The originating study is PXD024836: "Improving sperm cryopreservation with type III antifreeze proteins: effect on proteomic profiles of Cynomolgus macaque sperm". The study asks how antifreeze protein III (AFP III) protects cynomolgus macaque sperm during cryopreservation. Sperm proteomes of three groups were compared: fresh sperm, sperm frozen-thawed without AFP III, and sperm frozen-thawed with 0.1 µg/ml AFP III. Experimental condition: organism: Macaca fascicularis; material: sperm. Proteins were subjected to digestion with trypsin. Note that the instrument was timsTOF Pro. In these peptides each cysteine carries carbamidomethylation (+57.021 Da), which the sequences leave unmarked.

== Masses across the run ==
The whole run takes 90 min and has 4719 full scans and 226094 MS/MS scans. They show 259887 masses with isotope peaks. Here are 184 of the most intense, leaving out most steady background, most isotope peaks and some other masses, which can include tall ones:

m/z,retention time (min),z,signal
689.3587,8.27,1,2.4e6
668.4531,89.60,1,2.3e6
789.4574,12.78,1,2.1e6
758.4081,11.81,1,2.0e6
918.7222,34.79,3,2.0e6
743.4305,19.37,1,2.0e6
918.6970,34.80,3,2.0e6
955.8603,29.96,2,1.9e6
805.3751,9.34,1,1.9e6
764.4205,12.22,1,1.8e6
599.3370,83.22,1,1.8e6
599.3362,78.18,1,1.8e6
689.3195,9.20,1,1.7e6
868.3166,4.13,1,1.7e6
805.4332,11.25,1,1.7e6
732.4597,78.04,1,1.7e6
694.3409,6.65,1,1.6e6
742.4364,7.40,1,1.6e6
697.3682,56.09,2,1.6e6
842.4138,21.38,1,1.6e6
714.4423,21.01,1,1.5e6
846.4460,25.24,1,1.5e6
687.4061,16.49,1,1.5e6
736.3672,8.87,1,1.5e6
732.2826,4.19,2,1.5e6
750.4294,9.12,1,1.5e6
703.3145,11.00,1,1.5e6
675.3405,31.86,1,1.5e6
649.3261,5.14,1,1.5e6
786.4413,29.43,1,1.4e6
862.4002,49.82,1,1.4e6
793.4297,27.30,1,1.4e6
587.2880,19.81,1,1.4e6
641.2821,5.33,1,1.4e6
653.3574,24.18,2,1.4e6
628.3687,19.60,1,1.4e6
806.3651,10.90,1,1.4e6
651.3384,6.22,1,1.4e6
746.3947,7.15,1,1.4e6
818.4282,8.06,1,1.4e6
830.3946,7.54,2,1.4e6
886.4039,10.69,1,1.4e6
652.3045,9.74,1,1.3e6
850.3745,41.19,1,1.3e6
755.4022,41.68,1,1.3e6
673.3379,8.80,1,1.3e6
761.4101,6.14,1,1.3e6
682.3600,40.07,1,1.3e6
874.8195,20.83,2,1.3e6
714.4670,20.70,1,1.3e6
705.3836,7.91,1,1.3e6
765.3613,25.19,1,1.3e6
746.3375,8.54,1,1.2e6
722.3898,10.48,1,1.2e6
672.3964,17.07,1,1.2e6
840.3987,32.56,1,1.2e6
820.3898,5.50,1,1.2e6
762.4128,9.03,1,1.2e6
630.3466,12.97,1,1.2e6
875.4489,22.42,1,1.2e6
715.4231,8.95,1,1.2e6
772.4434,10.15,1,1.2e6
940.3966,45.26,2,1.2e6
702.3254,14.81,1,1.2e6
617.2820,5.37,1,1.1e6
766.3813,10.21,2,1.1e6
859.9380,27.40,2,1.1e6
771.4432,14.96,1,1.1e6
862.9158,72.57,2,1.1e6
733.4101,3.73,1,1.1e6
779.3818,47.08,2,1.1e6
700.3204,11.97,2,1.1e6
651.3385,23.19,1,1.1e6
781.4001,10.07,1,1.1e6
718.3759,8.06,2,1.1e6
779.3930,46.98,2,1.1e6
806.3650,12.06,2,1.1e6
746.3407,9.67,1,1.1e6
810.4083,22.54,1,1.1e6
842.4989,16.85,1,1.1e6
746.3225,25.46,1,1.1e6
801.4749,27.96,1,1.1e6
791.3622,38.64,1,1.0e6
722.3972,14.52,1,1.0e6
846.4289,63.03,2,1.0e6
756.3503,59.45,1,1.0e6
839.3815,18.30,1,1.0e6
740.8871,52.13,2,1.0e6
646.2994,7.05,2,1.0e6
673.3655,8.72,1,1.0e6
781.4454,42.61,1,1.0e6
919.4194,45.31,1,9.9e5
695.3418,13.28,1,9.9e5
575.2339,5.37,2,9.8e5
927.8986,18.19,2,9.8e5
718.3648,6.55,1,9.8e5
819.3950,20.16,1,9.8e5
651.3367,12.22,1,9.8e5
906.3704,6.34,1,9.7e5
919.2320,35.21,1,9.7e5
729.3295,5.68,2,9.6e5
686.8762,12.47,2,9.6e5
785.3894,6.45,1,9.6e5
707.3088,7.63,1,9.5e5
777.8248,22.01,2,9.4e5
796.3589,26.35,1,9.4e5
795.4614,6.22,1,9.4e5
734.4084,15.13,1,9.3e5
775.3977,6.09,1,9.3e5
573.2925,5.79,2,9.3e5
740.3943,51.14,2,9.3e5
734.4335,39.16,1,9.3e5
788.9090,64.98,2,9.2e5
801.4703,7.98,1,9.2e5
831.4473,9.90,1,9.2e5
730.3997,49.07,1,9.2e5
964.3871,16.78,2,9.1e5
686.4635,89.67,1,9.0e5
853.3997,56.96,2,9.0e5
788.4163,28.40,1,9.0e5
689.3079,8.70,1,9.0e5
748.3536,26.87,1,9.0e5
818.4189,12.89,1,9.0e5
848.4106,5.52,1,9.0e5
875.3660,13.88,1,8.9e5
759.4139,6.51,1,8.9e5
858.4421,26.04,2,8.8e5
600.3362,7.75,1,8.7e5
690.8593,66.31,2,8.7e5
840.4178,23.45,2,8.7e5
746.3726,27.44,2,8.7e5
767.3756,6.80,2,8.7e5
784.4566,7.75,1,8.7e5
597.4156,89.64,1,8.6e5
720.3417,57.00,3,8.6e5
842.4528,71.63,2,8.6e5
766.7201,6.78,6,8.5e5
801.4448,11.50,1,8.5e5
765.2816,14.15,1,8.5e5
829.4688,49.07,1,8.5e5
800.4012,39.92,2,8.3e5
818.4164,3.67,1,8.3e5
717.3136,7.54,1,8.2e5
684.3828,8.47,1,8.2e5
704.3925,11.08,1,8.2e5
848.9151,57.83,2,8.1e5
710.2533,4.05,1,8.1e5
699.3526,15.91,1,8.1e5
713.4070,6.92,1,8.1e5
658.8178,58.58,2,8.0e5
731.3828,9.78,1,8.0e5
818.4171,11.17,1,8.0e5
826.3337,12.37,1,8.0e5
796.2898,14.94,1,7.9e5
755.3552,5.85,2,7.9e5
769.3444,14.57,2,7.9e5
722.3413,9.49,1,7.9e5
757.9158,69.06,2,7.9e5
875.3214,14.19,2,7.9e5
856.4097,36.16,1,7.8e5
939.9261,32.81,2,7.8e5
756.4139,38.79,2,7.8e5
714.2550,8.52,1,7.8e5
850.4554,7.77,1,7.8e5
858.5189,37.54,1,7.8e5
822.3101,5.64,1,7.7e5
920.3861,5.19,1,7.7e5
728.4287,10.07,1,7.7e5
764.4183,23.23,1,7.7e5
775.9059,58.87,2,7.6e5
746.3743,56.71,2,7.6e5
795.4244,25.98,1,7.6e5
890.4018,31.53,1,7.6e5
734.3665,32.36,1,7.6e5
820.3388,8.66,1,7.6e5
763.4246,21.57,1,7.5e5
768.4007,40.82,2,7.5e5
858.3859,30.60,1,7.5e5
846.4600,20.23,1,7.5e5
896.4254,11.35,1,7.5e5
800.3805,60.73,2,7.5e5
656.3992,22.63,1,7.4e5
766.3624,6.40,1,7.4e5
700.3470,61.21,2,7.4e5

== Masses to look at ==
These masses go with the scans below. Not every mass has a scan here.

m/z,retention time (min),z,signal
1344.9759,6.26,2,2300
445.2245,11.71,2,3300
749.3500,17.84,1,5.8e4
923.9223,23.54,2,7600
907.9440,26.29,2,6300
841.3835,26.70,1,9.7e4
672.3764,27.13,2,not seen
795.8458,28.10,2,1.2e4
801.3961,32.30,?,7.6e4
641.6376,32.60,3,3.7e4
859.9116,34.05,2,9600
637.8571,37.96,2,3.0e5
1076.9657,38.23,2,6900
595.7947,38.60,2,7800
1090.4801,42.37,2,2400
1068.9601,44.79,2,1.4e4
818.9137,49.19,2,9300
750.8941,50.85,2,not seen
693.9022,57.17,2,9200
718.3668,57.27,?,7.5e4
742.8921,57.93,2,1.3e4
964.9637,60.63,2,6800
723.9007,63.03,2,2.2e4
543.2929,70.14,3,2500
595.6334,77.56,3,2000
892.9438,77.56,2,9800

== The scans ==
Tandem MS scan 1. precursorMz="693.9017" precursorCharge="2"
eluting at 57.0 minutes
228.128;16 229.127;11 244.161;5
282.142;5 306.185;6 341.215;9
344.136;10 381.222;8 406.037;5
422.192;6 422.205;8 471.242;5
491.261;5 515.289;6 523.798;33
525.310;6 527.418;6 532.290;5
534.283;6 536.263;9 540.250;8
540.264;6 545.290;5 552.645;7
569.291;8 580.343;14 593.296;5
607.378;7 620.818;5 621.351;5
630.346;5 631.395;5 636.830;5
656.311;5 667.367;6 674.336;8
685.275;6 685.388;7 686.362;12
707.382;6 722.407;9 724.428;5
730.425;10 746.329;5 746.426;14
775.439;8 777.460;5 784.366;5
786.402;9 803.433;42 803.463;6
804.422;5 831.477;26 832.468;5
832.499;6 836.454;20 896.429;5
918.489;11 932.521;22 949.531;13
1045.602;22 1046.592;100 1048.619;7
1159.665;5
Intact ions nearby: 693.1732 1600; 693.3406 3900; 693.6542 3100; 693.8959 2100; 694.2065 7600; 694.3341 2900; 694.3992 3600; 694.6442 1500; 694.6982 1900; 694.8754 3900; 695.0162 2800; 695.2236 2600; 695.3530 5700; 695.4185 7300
Proposed peptide: LNIPINDIIHPK
Certainty: confident
Peak annotations: 244.161 = y2+ | 381.222 = y3+ | 607.378 = y5+ | 722.407 = y6+ | 836.454 = y7+ | 949.531 = y8+ | 1046.592 = y9+ | 523.798 = y9++ | 1159.665 = y10+ | 580.343 = y10++ | 228.128 = b2+ | 341.215 = b3+ | 932.521 = y8-NH3+ | 515.289 = y9-NH3++ | 685.388 = p-NH3++

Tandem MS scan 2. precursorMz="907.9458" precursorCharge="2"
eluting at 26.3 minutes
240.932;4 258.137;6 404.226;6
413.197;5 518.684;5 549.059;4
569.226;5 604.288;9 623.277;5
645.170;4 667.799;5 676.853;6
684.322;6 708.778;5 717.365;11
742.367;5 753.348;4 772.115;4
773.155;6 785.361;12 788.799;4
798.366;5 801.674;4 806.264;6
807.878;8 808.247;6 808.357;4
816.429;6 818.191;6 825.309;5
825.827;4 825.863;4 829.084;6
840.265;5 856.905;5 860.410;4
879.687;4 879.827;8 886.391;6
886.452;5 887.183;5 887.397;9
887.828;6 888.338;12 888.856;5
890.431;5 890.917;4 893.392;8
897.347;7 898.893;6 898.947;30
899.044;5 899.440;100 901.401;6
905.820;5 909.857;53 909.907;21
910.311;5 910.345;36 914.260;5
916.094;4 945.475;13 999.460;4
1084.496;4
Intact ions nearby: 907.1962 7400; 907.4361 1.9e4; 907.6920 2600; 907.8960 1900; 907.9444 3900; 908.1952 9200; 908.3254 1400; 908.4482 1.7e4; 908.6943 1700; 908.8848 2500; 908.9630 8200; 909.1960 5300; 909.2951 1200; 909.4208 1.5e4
Proposed peptide: QKQEEVQEVLQEAEK
Certainty: fairly confident
Peak annotations: 604.288 = y5+ | 717.365 = y6+ | 816.429 = y7+ | 945.475 = y8+ | 742.367 = b6+ | 999.460 = b8+ | 258.137 = y2-H2O+ | 898.947 = p-H2O++ | 899.440 = p-NH3++

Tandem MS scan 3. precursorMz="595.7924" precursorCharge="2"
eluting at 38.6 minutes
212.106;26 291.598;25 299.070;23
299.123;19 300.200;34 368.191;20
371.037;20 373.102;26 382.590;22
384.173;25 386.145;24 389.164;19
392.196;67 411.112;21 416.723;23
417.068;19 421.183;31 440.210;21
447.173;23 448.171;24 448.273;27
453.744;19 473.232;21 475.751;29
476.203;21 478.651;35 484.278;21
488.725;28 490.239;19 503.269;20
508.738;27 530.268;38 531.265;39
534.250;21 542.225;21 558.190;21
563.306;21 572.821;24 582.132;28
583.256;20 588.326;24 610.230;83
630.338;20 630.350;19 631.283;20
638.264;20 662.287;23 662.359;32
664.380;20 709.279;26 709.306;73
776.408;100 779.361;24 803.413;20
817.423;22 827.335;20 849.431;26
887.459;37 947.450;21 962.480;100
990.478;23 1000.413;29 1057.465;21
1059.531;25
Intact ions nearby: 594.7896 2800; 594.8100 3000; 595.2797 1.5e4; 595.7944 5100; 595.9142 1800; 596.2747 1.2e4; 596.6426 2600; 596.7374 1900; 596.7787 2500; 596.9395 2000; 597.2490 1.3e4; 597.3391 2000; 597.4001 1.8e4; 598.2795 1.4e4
Proposed peptide: MPWNVDTLSK
Certainty: confident
Peak annotations: 448.273 = y4+ | 563.306 = y5+ | 662.359 = y6+ | 776.408 = y7+ | 962.480 = y8+ | 1059.531 = y9+ | 530.268 = y9++ | 473.232 = y8-NH3++ | 827.335 = b7-NH3+

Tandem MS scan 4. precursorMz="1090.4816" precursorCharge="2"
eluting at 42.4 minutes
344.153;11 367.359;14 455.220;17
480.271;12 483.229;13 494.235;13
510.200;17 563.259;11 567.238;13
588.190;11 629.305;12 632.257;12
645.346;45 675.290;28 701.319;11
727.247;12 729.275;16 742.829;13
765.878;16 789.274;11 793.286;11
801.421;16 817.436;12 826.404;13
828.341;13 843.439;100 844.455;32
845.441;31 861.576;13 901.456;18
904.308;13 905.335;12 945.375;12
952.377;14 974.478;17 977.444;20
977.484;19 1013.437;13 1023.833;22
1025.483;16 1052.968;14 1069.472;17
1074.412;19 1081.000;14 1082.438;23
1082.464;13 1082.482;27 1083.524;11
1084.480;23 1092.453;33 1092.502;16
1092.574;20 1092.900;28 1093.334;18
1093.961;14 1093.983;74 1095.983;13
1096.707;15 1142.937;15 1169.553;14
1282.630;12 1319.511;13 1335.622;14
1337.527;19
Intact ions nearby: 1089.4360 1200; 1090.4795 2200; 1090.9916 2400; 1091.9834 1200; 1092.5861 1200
Proposed peptide: VGYYETDNYTMPTPAMK[Carbamyl]R
Certainty: tentative
Peak annotations: 645.346 = y5+ | 843.439 = y7+ | 974.478 = y8+ | 483.229 = b4+ | 828.341 = b7+ | 1337.527 = b11+ | 826.404 = y7-NH3+ | 1335.622 = y11-NH3+ | 1319.511 = b11-H2O+

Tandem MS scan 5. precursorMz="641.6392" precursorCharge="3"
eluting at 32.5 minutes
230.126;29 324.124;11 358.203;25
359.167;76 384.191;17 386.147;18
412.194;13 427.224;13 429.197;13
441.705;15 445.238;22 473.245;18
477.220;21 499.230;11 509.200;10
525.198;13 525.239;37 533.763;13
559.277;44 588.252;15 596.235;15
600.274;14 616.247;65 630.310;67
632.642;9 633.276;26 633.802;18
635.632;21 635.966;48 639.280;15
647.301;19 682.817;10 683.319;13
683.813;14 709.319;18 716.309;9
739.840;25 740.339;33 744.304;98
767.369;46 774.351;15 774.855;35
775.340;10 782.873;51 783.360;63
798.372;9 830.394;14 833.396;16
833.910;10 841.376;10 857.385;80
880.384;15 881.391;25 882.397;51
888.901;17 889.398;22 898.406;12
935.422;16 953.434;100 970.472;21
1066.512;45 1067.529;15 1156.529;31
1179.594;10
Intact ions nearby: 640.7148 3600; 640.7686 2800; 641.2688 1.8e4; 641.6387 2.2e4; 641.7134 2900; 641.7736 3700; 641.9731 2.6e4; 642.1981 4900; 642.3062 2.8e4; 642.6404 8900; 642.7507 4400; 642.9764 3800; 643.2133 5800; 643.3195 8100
Proposed peptide: QFT[Dehydrated]PCQLLADHANSPNK
Certainty: tentative
Peak annotations: 358.203 = y3+ | 445.238 = y4+ | 559.277 = y5+ | 630.310 = y6+ | 767.369 = y7+ | 384.191 = y7++ | 882.397 = y8+ | 441.705 = y8++ | 953.434 = y9+ | 477.220 = y9++ | 1066.512 = y10+ | 533.763 = y10++ | 1179.594 = y11+ | 782.873 = y14++ | 359.167 = b3+ | 616.247 = b5+ | 744.304 = b6+ | 857.385 = b7+ | 970.472 = b8+ | 1156.529 = b10+ | 647.301 = b11++ | 682.817 = b12++ | 739.840 = b13++ | 783.360 = b14++ | 888.901 = b16++ | 427.224 = y4-H2O+ | 935.422 = y9-H2O+ | 525.239 = y10-NH3++ | 889.398 = y16-NH3++ | 774.351 = b14-H2O++ | 880.384 = b16-NH3++ | 588.252 = a5+ | 716.309 = a6+ | 635.632 = p-H2O+++ | 635.966 = p-NH3+++ | 324.124 = ADH internal | 386.147 = PCQ internal | 499.230 = PCQL internal | 683.319 = b12++ isotope | 740.339 = b13++ isotope

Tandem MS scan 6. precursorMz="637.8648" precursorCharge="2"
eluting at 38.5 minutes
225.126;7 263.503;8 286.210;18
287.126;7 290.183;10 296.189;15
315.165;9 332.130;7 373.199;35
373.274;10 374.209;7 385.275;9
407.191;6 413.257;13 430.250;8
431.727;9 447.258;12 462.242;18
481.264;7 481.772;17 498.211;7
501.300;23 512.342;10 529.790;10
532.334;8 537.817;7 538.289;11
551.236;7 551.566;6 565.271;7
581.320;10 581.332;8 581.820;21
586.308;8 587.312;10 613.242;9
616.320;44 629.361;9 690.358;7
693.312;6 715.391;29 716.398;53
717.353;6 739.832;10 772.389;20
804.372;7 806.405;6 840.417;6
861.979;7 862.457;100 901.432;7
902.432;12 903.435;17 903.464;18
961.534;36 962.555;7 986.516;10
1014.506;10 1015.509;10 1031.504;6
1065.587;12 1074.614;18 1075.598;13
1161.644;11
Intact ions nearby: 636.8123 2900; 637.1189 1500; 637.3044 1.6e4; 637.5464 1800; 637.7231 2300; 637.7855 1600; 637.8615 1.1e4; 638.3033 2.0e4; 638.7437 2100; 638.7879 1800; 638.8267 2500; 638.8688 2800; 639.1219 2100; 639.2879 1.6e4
Proposed peptide: LSLVFVDKPEK
Certainty: confident
Peak annotations: 373.199 = y3+ | 501.300 = y4+ | 616.320 = y5+ | 715.391 = y6+ | 862.457 = y7+ | 431.727 = y7++ | 961.534 = y8+ | 481.264 = y8++ | 1074.614 = y9+ | 537.817 = y9++ | 1161.644 = y10+ | 581.332 = y10++ | 286.210 = a3+ | 629.361 = p-NH3++ | 447.258 = SLVF internal

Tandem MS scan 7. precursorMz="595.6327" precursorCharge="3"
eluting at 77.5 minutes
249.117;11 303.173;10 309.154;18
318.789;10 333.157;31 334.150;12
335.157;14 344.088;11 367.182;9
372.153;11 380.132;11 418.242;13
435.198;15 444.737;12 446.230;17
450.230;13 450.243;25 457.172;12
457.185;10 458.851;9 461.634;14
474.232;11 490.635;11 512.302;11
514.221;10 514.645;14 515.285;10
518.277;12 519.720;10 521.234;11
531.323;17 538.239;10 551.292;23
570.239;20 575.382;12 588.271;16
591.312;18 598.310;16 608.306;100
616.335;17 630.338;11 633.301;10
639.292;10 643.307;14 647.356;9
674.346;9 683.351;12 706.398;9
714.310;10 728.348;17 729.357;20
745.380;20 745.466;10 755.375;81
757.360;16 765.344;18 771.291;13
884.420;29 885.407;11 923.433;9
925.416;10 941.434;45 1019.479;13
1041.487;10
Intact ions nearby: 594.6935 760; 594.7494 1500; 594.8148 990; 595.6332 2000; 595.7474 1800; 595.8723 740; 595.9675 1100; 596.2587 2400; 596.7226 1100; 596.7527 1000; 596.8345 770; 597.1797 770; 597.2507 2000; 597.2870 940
Proposed peptide: FANLLDAVGEFGTFQR
Certainty: confident
Peak annotations: 303.173 = y2+ | 450.243 = y3+ | 551.292 = y4+ | 608.306 = y5+ | 755.375 = y6+ | 884.420 = y7+ | 941.434 = y8+ | 333.157 = b3+ | 446.230 = b4+ | 674.346 = b6+ | 745.380 = b7+ | 923.433 = y8-H2O+ | 728.348 = b7-NH3+ | 418.242 = a4+

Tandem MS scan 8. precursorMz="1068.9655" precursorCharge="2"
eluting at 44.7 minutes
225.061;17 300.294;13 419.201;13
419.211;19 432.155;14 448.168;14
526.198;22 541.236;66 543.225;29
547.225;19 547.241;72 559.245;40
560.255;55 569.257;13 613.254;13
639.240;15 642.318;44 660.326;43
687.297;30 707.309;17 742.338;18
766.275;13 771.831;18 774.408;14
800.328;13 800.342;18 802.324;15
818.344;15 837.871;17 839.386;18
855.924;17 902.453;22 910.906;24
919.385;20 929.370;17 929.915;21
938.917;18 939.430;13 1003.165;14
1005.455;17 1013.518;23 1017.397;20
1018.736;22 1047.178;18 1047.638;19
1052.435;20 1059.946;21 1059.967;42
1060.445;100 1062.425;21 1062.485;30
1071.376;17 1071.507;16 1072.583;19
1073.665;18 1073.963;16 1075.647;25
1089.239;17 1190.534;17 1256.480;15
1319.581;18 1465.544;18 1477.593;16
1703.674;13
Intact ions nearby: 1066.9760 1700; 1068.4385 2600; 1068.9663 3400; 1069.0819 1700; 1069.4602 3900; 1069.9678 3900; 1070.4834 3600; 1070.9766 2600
Proposed peptide: EMGQLQMEQCELLEDQR
Certainty: confident
Peak annotations: 547.241 = y4+ | 660.326 = y5+ | 902.453 = y7+ | 1062.485 = y8+ | 1190.534 = y9+ | 1319.581 = y10+ | 938.917 = y15++ | 559.245 = b5+ | 687.297 = b6+ | 818.344 = b7+ | 1477.593 = b12+ | 642.318 = y5-H2O+ | 837.871 = y13-NH3++ | 929.915 = y15-H2O++ | 541.236 = b5-H2O+ | 800.342 = b7-H2O+ | 929.370 = b8-H2O+ | 1059.967 = p-H2O++ | 1060.445 = p-NH3++

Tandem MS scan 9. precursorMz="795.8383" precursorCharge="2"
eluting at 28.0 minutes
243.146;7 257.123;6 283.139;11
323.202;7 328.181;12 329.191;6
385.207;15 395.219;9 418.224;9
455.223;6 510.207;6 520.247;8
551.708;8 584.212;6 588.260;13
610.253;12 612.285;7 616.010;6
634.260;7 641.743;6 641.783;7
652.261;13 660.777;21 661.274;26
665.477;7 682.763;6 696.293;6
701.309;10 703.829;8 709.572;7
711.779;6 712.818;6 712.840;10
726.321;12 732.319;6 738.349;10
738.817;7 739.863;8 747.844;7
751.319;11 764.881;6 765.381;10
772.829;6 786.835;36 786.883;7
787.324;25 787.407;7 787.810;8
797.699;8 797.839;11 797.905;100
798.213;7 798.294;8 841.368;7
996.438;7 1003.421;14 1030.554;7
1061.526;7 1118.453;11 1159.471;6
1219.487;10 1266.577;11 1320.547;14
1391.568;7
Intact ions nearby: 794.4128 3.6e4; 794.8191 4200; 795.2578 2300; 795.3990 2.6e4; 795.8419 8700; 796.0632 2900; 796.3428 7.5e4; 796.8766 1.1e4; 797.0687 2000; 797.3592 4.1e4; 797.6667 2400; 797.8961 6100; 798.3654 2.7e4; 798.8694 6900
Proposed peptide: GAAATTDYNNNHEGR
Certainty: confident
Peak annotations: 612.285 = y5+ | 726.321 = y6+ | 1003.421 = y8+ | 1118.453 = y9+ | 1219.487 = y10+ | 610.253 = y10++ | 1320.547 = y11+ | 660.777 = y11++ | 1391.568 = y12+ | 696.293 = y12++ | 588.260 = b7+ | 751.319 = b8+ | 652.261 = y11-NH3++ | 455.223 = b6-H2O+ | 786.835 = p-H2O++ | 787.324 = p-NH3++ | 661.274 = y11++ isotope

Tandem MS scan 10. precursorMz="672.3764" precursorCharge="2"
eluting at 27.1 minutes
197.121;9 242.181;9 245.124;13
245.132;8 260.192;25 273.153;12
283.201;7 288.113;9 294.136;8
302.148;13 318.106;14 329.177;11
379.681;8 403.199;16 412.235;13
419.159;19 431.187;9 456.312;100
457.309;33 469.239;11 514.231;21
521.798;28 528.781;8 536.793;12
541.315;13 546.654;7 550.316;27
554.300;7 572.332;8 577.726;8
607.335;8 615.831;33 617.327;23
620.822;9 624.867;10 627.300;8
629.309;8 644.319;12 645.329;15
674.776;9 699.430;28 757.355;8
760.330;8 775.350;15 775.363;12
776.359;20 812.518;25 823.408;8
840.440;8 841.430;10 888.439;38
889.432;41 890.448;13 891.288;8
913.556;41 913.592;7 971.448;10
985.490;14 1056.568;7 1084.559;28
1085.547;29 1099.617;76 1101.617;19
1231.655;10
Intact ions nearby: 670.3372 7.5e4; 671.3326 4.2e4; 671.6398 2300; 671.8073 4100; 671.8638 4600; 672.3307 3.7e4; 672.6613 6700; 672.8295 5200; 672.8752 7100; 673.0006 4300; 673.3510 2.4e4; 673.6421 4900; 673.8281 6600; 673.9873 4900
Proposed peptide: IMGETLKDPVIK
Certainty: confident
Peak annotations: 260.192 = y2+ | 456.312 = y4+ | 699.430 = y6+ | 812.518 = y7+ | 913.556 = y8+ | 521.798 = y9++ | 1099.617 = y10+ | 550.316 = y10++ | 615.831 = y11++ | 245.132 = b2+ | 302.148 = b3+ | 431.187 = b4+ | 645.329 = b6+ | 888.439 = b8+ | 985.490 = b9+ | 1084.559 = b10+ | 242.181 = y2-H2O+ | 554.300 = y5-NH3+ | 541.315 = y10-H2O++ | 607.335 = y11-NH3++ | 514.231 = b5-H2O+ | 627.300 = b6-H2O+ | 403.199 = a4+ | 617.327 = a6+ | 1056.568 = a10+ | 288.113 = GET internal | 318.106 = MGE internal

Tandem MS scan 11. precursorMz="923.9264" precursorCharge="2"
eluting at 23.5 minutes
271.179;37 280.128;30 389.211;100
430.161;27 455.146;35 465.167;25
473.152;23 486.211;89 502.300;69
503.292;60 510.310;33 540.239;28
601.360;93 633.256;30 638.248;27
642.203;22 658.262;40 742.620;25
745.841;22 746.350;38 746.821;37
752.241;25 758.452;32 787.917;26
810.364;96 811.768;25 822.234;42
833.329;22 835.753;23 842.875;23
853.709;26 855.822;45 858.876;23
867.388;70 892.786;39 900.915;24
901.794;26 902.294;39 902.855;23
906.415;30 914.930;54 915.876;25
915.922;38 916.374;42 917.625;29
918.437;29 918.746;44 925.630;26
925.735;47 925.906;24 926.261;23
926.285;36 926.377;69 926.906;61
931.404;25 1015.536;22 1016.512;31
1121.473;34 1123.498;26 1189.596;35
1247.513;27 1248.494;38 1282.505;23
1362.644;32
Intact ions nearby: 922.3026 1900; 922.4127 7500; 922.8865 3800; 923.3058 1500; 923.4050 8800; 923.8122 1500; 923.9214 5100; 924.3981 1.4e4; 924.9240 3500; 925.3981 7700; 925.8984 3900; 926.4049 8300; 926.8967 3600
Proposed peptide: INEEDGSSEEGVVINAGK
Certainty: confident
Peak annotations: 389.211 = y4+ | 502.300 = y5+ | 601.360 = y6+ | 1015.536 = y10+ | 1189.596 = y12+ | 745.841 = y15++ | 810.364 = y16++ | 867.388 = y17++ | 486.211 = b4+ | 658.262 = b6+ | 858.876 = y17-NH3++ | 914.930 = p-H2O++

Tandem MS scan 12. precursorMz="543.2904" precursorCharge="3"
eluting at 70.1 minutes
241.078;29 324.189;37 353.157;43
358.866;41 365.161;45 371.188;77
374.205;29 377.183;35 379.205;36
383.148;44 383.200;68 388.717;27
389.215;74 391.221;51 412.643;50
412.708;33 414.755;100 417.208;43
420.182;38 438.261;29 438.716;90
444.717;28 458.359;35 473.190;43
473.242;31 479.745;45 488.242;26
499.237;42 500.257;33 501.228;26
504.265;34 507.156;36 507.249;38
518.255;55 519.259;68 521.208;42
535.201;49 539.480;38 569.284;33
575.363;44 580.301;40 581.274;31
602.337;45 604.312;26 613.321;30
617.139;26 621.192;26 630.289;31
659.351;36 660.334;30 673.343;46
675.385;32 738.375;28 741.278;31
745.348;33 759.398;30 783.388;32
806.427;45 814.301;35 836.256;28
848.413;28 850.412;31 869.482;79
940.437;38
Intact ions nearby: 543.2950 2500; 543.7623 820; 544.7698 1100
Proposed peptide: LFQELQPLYLNLH
Certainty: tentative
Peak annotations: 383.200 = y3+ | 659.351 = y5+ | 869.482 = y7+ | 389.215 = b3+ | 518.255 = b4+ | 759.398 = b6+ | 501.228 = b4-NH3+

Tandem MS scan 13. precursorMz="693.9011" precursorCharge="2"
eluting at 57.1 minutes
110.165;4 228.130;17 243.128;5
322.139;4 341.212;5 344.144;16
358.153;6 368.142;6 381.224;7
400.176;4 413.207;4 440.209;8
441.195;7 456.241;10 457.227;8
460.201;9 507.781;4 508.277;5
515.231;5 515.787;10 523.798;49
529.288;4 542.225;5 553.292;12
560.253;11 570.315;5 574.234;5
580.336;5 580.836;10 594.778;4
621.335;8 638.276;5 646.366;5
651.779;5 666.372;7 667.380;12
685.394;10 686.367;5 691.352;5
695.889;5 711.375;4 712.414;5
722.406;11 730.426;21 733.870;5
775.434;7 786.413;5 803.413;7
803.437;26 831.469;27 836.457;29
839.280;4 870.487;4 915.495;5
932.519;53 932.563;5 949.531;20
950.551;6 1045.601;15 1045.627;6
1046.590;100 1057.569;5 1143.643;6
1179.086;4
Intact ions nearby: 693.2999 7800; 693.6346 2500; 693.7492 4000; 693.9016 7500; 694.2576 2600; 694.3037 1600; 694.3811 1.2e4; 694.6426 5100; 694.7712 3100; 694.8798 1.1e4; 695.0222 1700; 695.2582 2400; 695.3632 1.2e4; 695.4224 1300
The same precursor as scan 1 and at about the same time. Recurring here: scan 1's b3+, y3+, y6+, y7+, y8+, y9+, y9++ and y10++.
Proposed peptide: LNIPINDIIHPK
Certainty: confident
Peak annotations: 381.224 = y3+ | 722.406 = y6+ | 836.457 = y7+ | 949.531 = y8+ | 1046.590 = y9+ | 523.798 = y9++ | 580.336 = y10++ | 228.130 = b2+ | 341.212 = b3+ | 1143.643 = b10+ | 932.519 = y8-NH3+ | 685.394 = p-NH3++ | 440.209 = PIND internal | 456.241 = INDI internal | 553.292 = PINDI internal | 666.372 = PINDII internal

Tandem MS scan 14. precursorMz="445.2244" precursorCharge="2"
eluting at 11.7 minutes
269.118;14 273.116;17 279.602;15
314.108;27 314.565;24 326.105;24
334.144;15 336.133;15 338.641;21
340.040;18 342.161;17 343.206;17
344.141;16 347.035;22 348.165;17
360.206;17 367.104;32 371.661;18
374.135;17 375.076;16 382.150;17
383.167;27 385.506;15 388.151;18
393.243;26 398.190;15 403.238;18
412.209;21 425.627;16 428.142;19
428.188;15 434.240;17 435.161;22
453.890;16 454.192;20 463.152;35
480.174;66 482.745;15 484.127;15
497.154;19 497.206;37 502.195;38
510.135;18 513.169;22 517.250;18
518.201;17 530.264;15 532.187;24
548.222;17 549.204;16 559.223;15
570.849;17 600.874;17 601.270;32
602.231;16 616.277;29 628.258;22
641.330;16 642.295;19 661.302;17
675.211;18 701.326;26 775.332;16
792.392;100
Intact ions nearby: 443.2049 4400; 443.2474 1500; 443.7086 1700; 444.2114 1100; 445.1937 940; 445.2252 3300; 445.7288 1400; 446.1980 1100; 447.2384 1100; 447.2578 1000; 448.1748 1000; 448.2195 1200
Proposed peptide: unidentified

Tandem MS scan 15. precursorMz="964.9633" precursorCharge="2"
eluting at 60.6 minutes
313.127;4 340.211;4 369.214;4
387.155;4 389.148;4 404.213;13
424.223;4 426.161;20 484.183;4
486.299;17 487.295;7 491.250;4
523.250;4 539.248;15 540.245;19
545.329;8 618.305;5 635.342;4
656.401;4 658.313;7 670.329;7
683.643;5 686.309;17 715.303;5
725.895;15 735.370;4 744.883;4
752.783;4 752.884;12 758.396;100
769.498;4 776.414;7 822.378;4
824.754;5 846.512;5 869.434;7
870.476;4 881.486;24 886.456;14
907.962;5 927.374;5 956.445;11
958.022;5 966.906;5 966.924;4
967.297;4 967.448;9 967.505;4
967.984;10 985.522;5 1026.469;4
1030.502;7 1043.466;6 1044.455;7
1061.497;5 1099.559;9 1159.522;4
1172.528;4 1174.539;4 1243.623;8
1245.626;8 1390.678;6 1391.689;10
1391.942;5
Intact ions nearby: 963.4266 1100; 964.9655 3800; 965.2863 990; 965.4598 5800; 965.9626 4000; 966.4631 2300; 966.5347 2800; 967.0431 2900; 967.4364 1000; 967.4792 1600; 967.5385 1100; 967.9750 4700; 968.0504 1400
Proposed peptide: DFYLFGSNVQPGSIEQK
Certainty: confident
Peak annotations: 404.213 = y3+ | 758.396 = y7+ | 886.456 = y8+ | 985.522 = y9+ | 1099.559 = y10+ | 1243.623 = y12+ | 1390.678 = y13+ | 426.161 = b3+ | 539.248 = b4+ | 686.309 = b5+ | 1043.466 = b9+ | 869.434 = y8-NH3+ | 967.505 = y9-H2O+ | 927.374 = b8-NH3+ | 658.313 = a5+ | 956.445 = p-NH3++ | 1391.689 = y13+ isotope

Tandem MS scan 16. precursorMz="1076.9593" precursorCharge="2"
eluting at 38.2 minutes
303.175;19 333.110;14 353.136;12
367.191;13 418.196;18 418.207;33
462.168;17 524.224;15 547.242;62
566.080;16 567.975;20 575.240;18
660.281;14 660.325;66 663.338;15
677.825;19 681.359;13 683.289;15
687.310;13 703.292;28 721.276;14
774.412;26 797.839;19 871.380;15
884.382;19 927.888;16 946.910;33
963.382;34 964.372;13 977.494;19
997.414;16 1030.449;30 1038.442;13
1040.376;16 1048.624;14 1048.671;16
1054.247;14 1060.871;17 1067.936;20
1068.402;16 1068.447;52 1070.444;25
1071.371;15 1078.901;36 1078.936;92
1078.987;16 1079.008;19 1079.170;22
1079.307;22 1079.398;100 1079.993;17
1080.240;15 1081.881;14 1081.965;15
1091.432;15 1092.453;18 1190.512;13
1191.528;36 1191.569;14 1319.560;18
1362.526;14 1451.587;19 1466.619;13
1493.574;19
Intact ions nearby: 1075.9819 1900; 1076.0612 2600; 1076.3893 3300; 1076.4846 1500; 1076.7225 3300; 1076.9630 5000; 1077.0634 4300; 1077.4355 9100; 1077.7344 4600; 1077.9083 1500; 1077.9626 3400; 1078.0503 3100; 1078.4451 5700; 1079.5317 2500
Relative to scan 8, the neutral mass is about 15.99 Da heavier. Shared peaks include that scan's b6+, y4+, y5+ and y10+. Moved by the same mass, divided by the ion's charge: that scan's b12+ to 1493.574, y15++ to 946.910.
Proposed peptide: EMGQLQM[Oxidation]EQCELLEDQR
Certainty: confident
Peak annotations: 303.175 = y2+ | 418.207 = y3+ | 547.242 = y4+ | 660.325 = y5+ | 1319.560 = y10+ | 660.281 = y10++ | 1466.619 = y11+ | 797.839 = y12++ | 946.910 = y15++ | 687.310 = b6+ | 963.382 = b8+ | 1091.432 = b9+ | 1493.574 = b12+ | 1067.936 = p-H2O++ | 1068.447 = p-NH3++

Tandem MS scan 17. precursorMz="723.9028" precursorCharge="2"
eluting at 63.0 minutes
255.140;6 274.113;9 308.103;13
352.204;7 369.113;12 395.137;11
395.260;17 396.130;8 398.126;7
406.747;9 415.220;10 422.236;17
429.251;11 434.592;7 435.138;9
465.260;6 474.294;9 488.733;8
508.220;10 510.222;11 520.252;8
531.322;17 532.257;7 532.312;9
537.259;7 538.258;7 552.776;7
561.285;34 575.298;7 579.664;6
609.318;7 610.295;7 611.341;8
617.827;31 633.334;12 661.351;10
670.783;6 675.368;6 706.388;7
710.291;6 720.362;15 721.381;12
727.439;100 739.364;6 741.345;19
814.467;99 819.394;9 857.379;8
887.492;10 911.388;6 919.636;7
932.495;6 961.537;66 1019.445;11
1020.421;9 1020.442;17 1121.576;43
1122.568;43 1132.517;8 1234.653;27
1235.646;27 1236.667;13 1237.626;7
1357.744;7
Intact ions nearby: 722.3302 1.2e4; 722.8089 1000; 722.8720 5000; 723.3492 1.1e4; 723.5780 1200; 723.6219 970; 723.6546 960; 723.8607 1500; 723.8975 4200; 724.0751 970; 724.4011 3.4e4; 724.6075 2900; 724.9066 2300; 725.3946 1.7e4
Proposed peptide: VILCFSPVGSVLR
Certainty: confident
Peak annotations: 474.294 = y4+ | 531.322 = y5+ | 727.439 = y7+ | 814.467 = y8+ | 961.537 = y9+ | 1121.576 = y10+ | 561.285 = y10++ | 1234.653 = y11+ | 617.827 = y11++ | 633.334 = b5+ | 720.362 = b6+ | 552.776 = y10-NH3++ | 609.318 = y11-NH3++ | 308.103 = CF internal | 395.137 = CFS internal | 508.220 = LCFS internal | 1235.646 = y11+ isotope
Looks chimeric with: MLAIYDGFDGFAK (2+), giving 422.236 = y4+ | 429.251 = b4+ | 537.259 = y5+ | 741.345 = y7+ | 1132.517 = y10+

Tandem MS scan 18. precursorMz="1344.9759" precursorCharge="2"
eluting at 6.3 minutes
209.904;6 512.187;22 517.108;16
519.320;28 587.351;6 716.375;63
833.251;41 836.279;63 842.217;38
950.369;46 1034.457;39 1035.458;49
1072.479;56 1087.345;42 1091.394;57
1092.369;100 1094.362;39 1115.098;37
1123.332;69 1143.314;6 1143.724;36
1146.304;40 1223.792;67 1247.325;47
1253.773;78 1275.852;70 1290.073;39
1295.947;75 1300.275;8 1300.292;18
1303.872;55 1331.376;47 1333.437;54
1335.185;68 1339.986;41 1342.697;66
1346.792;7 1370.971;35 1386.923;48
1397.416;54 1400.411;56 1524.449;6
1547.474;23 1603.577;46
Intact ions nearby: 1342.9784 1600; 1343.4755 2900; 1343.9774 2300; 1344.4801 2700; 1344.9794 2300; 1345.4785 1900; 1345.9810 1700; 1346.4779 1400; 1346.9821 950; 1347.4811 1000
Proposed peptide: unidentified

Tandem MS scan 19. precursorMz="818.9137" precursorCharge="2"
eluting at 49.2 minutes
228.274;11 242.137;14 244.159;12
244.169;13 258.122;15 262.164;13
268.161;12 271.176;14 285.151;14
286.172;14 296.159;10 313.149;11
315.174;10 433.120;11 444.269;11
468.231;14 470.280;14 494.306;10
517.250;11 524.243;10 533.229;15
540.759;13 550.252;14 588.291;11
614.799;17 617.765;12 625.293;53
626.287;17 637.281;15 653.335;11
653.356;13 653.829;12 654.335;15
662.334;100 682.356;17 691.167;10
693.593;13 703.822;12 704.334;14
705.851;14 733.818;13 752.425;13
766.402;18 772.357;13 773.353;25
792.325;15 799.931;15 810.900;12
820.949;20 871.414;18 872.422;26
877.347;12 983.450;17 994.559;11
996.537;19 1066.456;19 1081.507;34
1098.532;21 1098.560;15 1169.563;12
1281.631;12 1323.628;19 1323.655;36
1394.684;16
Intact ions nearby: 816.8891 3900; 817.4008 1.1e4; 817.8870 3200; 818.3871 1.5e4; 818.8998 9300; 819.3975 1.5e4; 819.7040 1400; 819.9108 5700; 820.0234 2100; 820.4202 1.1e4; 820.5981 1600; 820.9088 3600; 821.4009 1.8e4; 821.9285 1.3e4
Proposed peptide: [Acetyl]-ALSPGANLVFHEDPK
Certainty: confident
Peak annotations: 244.169 = y2+ | 625.293 = y5+ | 772.357 = y6+ | 871.414 = y7+ | 1098.560 = y9+ | 1323.655 = y12+ | 662.334 = y12++ | 705.851 = y13++ | 653.335 = b7+ | 766.402 = b8+ | 1081.507 = y9-NH3+ | 653.829 = y12-NH3++ | 296.159 = b3-H2O+ | 286.172 = a3+ | 313.149 = SPGA internal | 654.335 = y12-NH3++ isotope

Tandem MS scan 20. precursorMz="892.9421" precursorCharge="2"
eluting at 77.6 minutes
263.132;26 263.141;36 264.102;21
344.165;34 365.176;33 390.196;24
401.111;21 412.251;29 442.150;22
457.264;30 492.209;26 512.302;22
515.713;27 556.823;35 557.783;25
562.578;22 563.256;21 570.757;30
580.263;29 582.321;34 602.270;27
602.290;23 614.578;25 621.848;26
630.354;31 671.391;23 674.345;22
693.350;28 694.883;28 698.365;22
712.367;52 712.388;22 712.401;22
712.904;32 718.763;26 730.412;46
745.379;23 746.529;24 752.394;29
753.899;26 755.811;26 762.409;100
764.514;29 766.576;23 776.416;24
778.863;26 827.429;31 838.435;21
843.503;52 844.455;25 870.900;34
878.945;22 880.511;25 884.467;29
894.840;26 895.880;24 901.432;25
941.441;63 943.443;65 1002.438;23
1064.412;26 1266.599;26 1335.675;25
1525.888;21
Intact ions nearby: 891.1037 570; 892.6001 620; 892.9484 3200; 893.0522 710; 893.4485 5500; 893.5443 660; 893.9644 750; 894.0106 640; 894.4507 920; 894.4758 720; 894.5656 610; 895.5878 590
The same neutral mass as scan 7, at another charge and at about the same time. Shared peaks include that scan's b6+, b7+ and y8+.
Proposed peptide: FANLLDAVGEFGTFQR
Certainty: fairly confident
Peak annotations: 941.441 = y8+ | 674.345 = b6+ | 745.379 = b7+ | 844.455 = b8+ | 1335.675 = b13+ | 827.429 = b8-NH3+ | 884.467 = b9-NH3+

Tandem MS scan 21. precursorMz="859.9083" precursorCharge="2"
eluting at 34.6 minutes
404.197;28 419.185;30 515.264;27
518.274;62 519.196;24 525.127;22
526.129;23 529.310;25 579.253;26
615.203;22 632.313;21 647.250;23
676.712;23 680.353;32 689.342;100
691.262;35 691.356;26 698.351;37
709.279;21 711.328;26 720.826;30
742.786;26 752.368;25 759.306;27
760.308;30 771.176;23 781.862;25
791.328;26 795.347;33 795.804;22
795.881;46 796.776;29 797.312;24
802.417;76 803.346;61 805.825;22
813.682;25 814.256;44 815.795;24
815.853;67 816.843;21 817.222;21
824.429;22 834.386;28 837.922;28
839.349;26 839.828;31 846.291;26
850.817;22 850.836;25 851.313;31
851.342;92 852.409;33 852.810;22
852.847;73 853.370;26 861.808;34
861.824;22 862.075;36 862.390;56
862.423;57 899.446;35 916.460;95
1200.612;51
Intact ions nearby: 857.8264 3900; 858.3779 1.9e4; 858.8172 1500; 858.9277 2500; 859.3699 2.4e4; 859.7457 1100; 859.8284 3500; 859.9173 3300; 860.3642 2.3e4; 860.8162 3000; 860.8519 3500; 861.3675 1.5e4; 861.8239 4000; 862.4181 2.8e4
Proposed peptide: AGSSSEGNLNLGNLEEK
Certainty: confident
Peak annotations: 518.274 = y4+ | 632.313 = y5+ | 689.342 = y6+ | 802.417 = y7+ | 916.460 = y8+ | 1200.612 = y11+ | 752.368 = y14++ | 795.881 = y15++ | 519.196 = b6+ | 803.346 = b9+ | 899.446 = y8-NH3+

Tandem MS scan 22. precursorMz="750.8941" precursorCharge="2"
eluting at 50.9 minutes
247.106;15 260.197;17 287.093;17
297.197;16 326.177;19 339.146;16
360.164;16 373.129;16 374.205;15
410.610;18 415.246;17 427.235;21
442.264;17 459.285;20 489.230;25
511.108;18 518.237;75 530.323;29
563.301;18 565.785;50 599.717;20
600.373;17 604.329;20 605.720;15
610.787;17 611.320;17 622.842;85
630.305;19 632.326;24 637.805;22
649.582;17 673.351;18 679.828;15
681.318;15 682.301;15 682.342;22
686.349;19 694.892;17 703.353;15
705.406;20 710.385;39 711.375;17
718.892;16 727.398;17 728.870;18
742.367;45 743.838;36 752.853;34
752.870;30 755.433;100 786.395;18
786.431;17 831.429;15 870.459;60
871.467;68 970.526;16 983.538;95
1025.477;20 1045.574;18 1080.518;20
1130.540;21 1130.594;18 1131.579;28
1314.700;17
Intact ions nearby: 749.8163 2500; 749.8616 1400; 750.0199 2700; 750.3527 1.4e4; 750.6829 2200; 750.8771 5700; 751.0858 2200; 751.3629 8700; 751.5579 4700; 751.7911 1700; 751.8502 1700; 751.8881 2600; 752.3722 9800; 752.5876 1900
Proposed peptide: WALM[Oxidation]IDPQAQALK
Certainty: confident
Peak annotations: 260.197 = y2+ | 459.285 = y4+ | 530.323 = y5+ | 755.433 = y7+ | 870.459 = y8+ | 983.538 = y9+ | 1130.594 = y10+ | 565.785 = y10++ | 1314.700 = y12+ | 518.237 = b4+ | 442.264 = y4-NH3+ | 1025.477 = b9-NH3+ | 718.892 = p-CH4SO++ | 742.367 = p-NH3++ | 374.205 = LM[Oxidation]I internal | 489.230 = LM[Oxidation]ID internal

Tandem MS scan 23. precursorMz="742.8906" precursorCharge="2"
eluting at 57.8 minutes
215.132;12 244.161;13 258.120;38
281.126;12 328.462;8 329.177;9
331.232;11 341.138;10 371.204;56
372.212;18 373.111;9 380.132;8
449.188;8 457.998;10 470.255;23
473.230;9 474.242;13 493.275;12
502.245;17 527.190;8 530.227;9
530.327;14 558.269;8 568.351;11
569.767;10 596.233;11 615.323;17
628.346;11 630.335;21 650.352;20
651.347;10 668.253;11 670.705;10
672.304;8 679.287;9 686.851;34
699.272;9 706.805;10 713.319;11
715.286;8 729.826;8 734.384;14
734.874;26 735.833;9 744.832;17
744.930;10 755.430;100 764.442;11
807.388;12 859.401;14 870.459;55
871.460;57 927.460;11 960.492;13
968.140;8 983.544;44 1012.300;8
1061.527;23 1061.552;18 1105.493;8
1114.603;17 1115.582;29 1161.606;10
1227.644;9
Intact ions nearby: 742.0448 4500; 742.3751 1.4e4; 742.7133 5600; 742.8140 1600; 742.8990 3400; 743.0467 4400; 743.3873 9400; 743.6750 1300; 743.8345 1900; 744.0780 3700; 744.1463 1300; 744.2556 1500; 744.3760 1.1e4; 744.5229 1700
Compared with scan 22, this peptide measures about 16.01 Da lighter. Shared peaks include that scan's y5+, y7+, y8+ and y9+. Moved by the same mass: scan 22's y10+ to 1114.603.
Proposed peptide: WALMIDPQAQALK
Certainty: confident
Peak annotations: 331.232 = y3+ | 530.327 = y5+ | 755.430 = y7+ | 870.459 = y8+ | 983.544 = y9+ | 1114.603 = y10+ | 1227.644 = y11+ | 258.120 = b2+ | 371.204 = b3+ | 502.245 = b4+ | 615.323 = b5+ | 734.384 = p-NH3++ | 871.460 = y8+ isotope

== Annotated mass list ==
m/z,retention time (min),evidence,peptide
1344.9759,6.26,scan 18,unlabelled
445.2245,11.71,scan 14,unlabelled
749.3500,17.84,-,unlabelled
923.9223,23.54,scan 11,INEEDGSSEEGVVINAGK
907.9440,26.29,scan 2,QKQEEVQEVLQEAEK
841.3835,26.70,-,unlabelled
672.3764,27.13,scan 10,IMGETLKDPVIK
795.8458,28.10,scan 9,GAAATTDYNNNHEGR
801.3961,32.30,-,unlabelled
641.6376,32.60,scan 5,QFT[Dehydrated]PCQLLADHANSPNK (uncertain)
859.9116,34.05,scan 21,AGSSSEGNLNLGNLEEK
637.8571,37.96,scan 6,LSLVFVDKPEK
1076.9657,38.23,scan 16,EMGQLQM[Oxidation]EQCELLEDQR
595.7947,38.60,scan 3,MPWNVDTLSK
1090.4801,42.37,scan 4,VGYYETDNYTMPTPAMK[Carbamyl]R (only a guess)
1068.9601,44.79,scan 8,EMGQLQMEQCELLEDQR
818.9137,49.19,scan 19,[Acetyl]-ALSPGANLVFHEDPK
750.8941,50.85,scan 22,WALM[Oxidation]IDPQAQALK
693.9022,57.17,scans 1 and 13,LNIPINDIIHPK
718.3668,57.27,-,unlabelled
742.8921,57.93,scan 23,WALMIDPQAQALK
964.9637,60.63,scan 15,DFYLFGSNVQPGSIEQK
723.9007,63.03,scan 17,VILCFSPVGSVLR
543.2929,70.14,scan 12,LFQELQPLYLNLH (uncertain)
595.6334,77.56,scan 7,FANLLDAVGEFGTFQR
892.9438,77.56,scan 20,FANLLDAVGEFGTFQR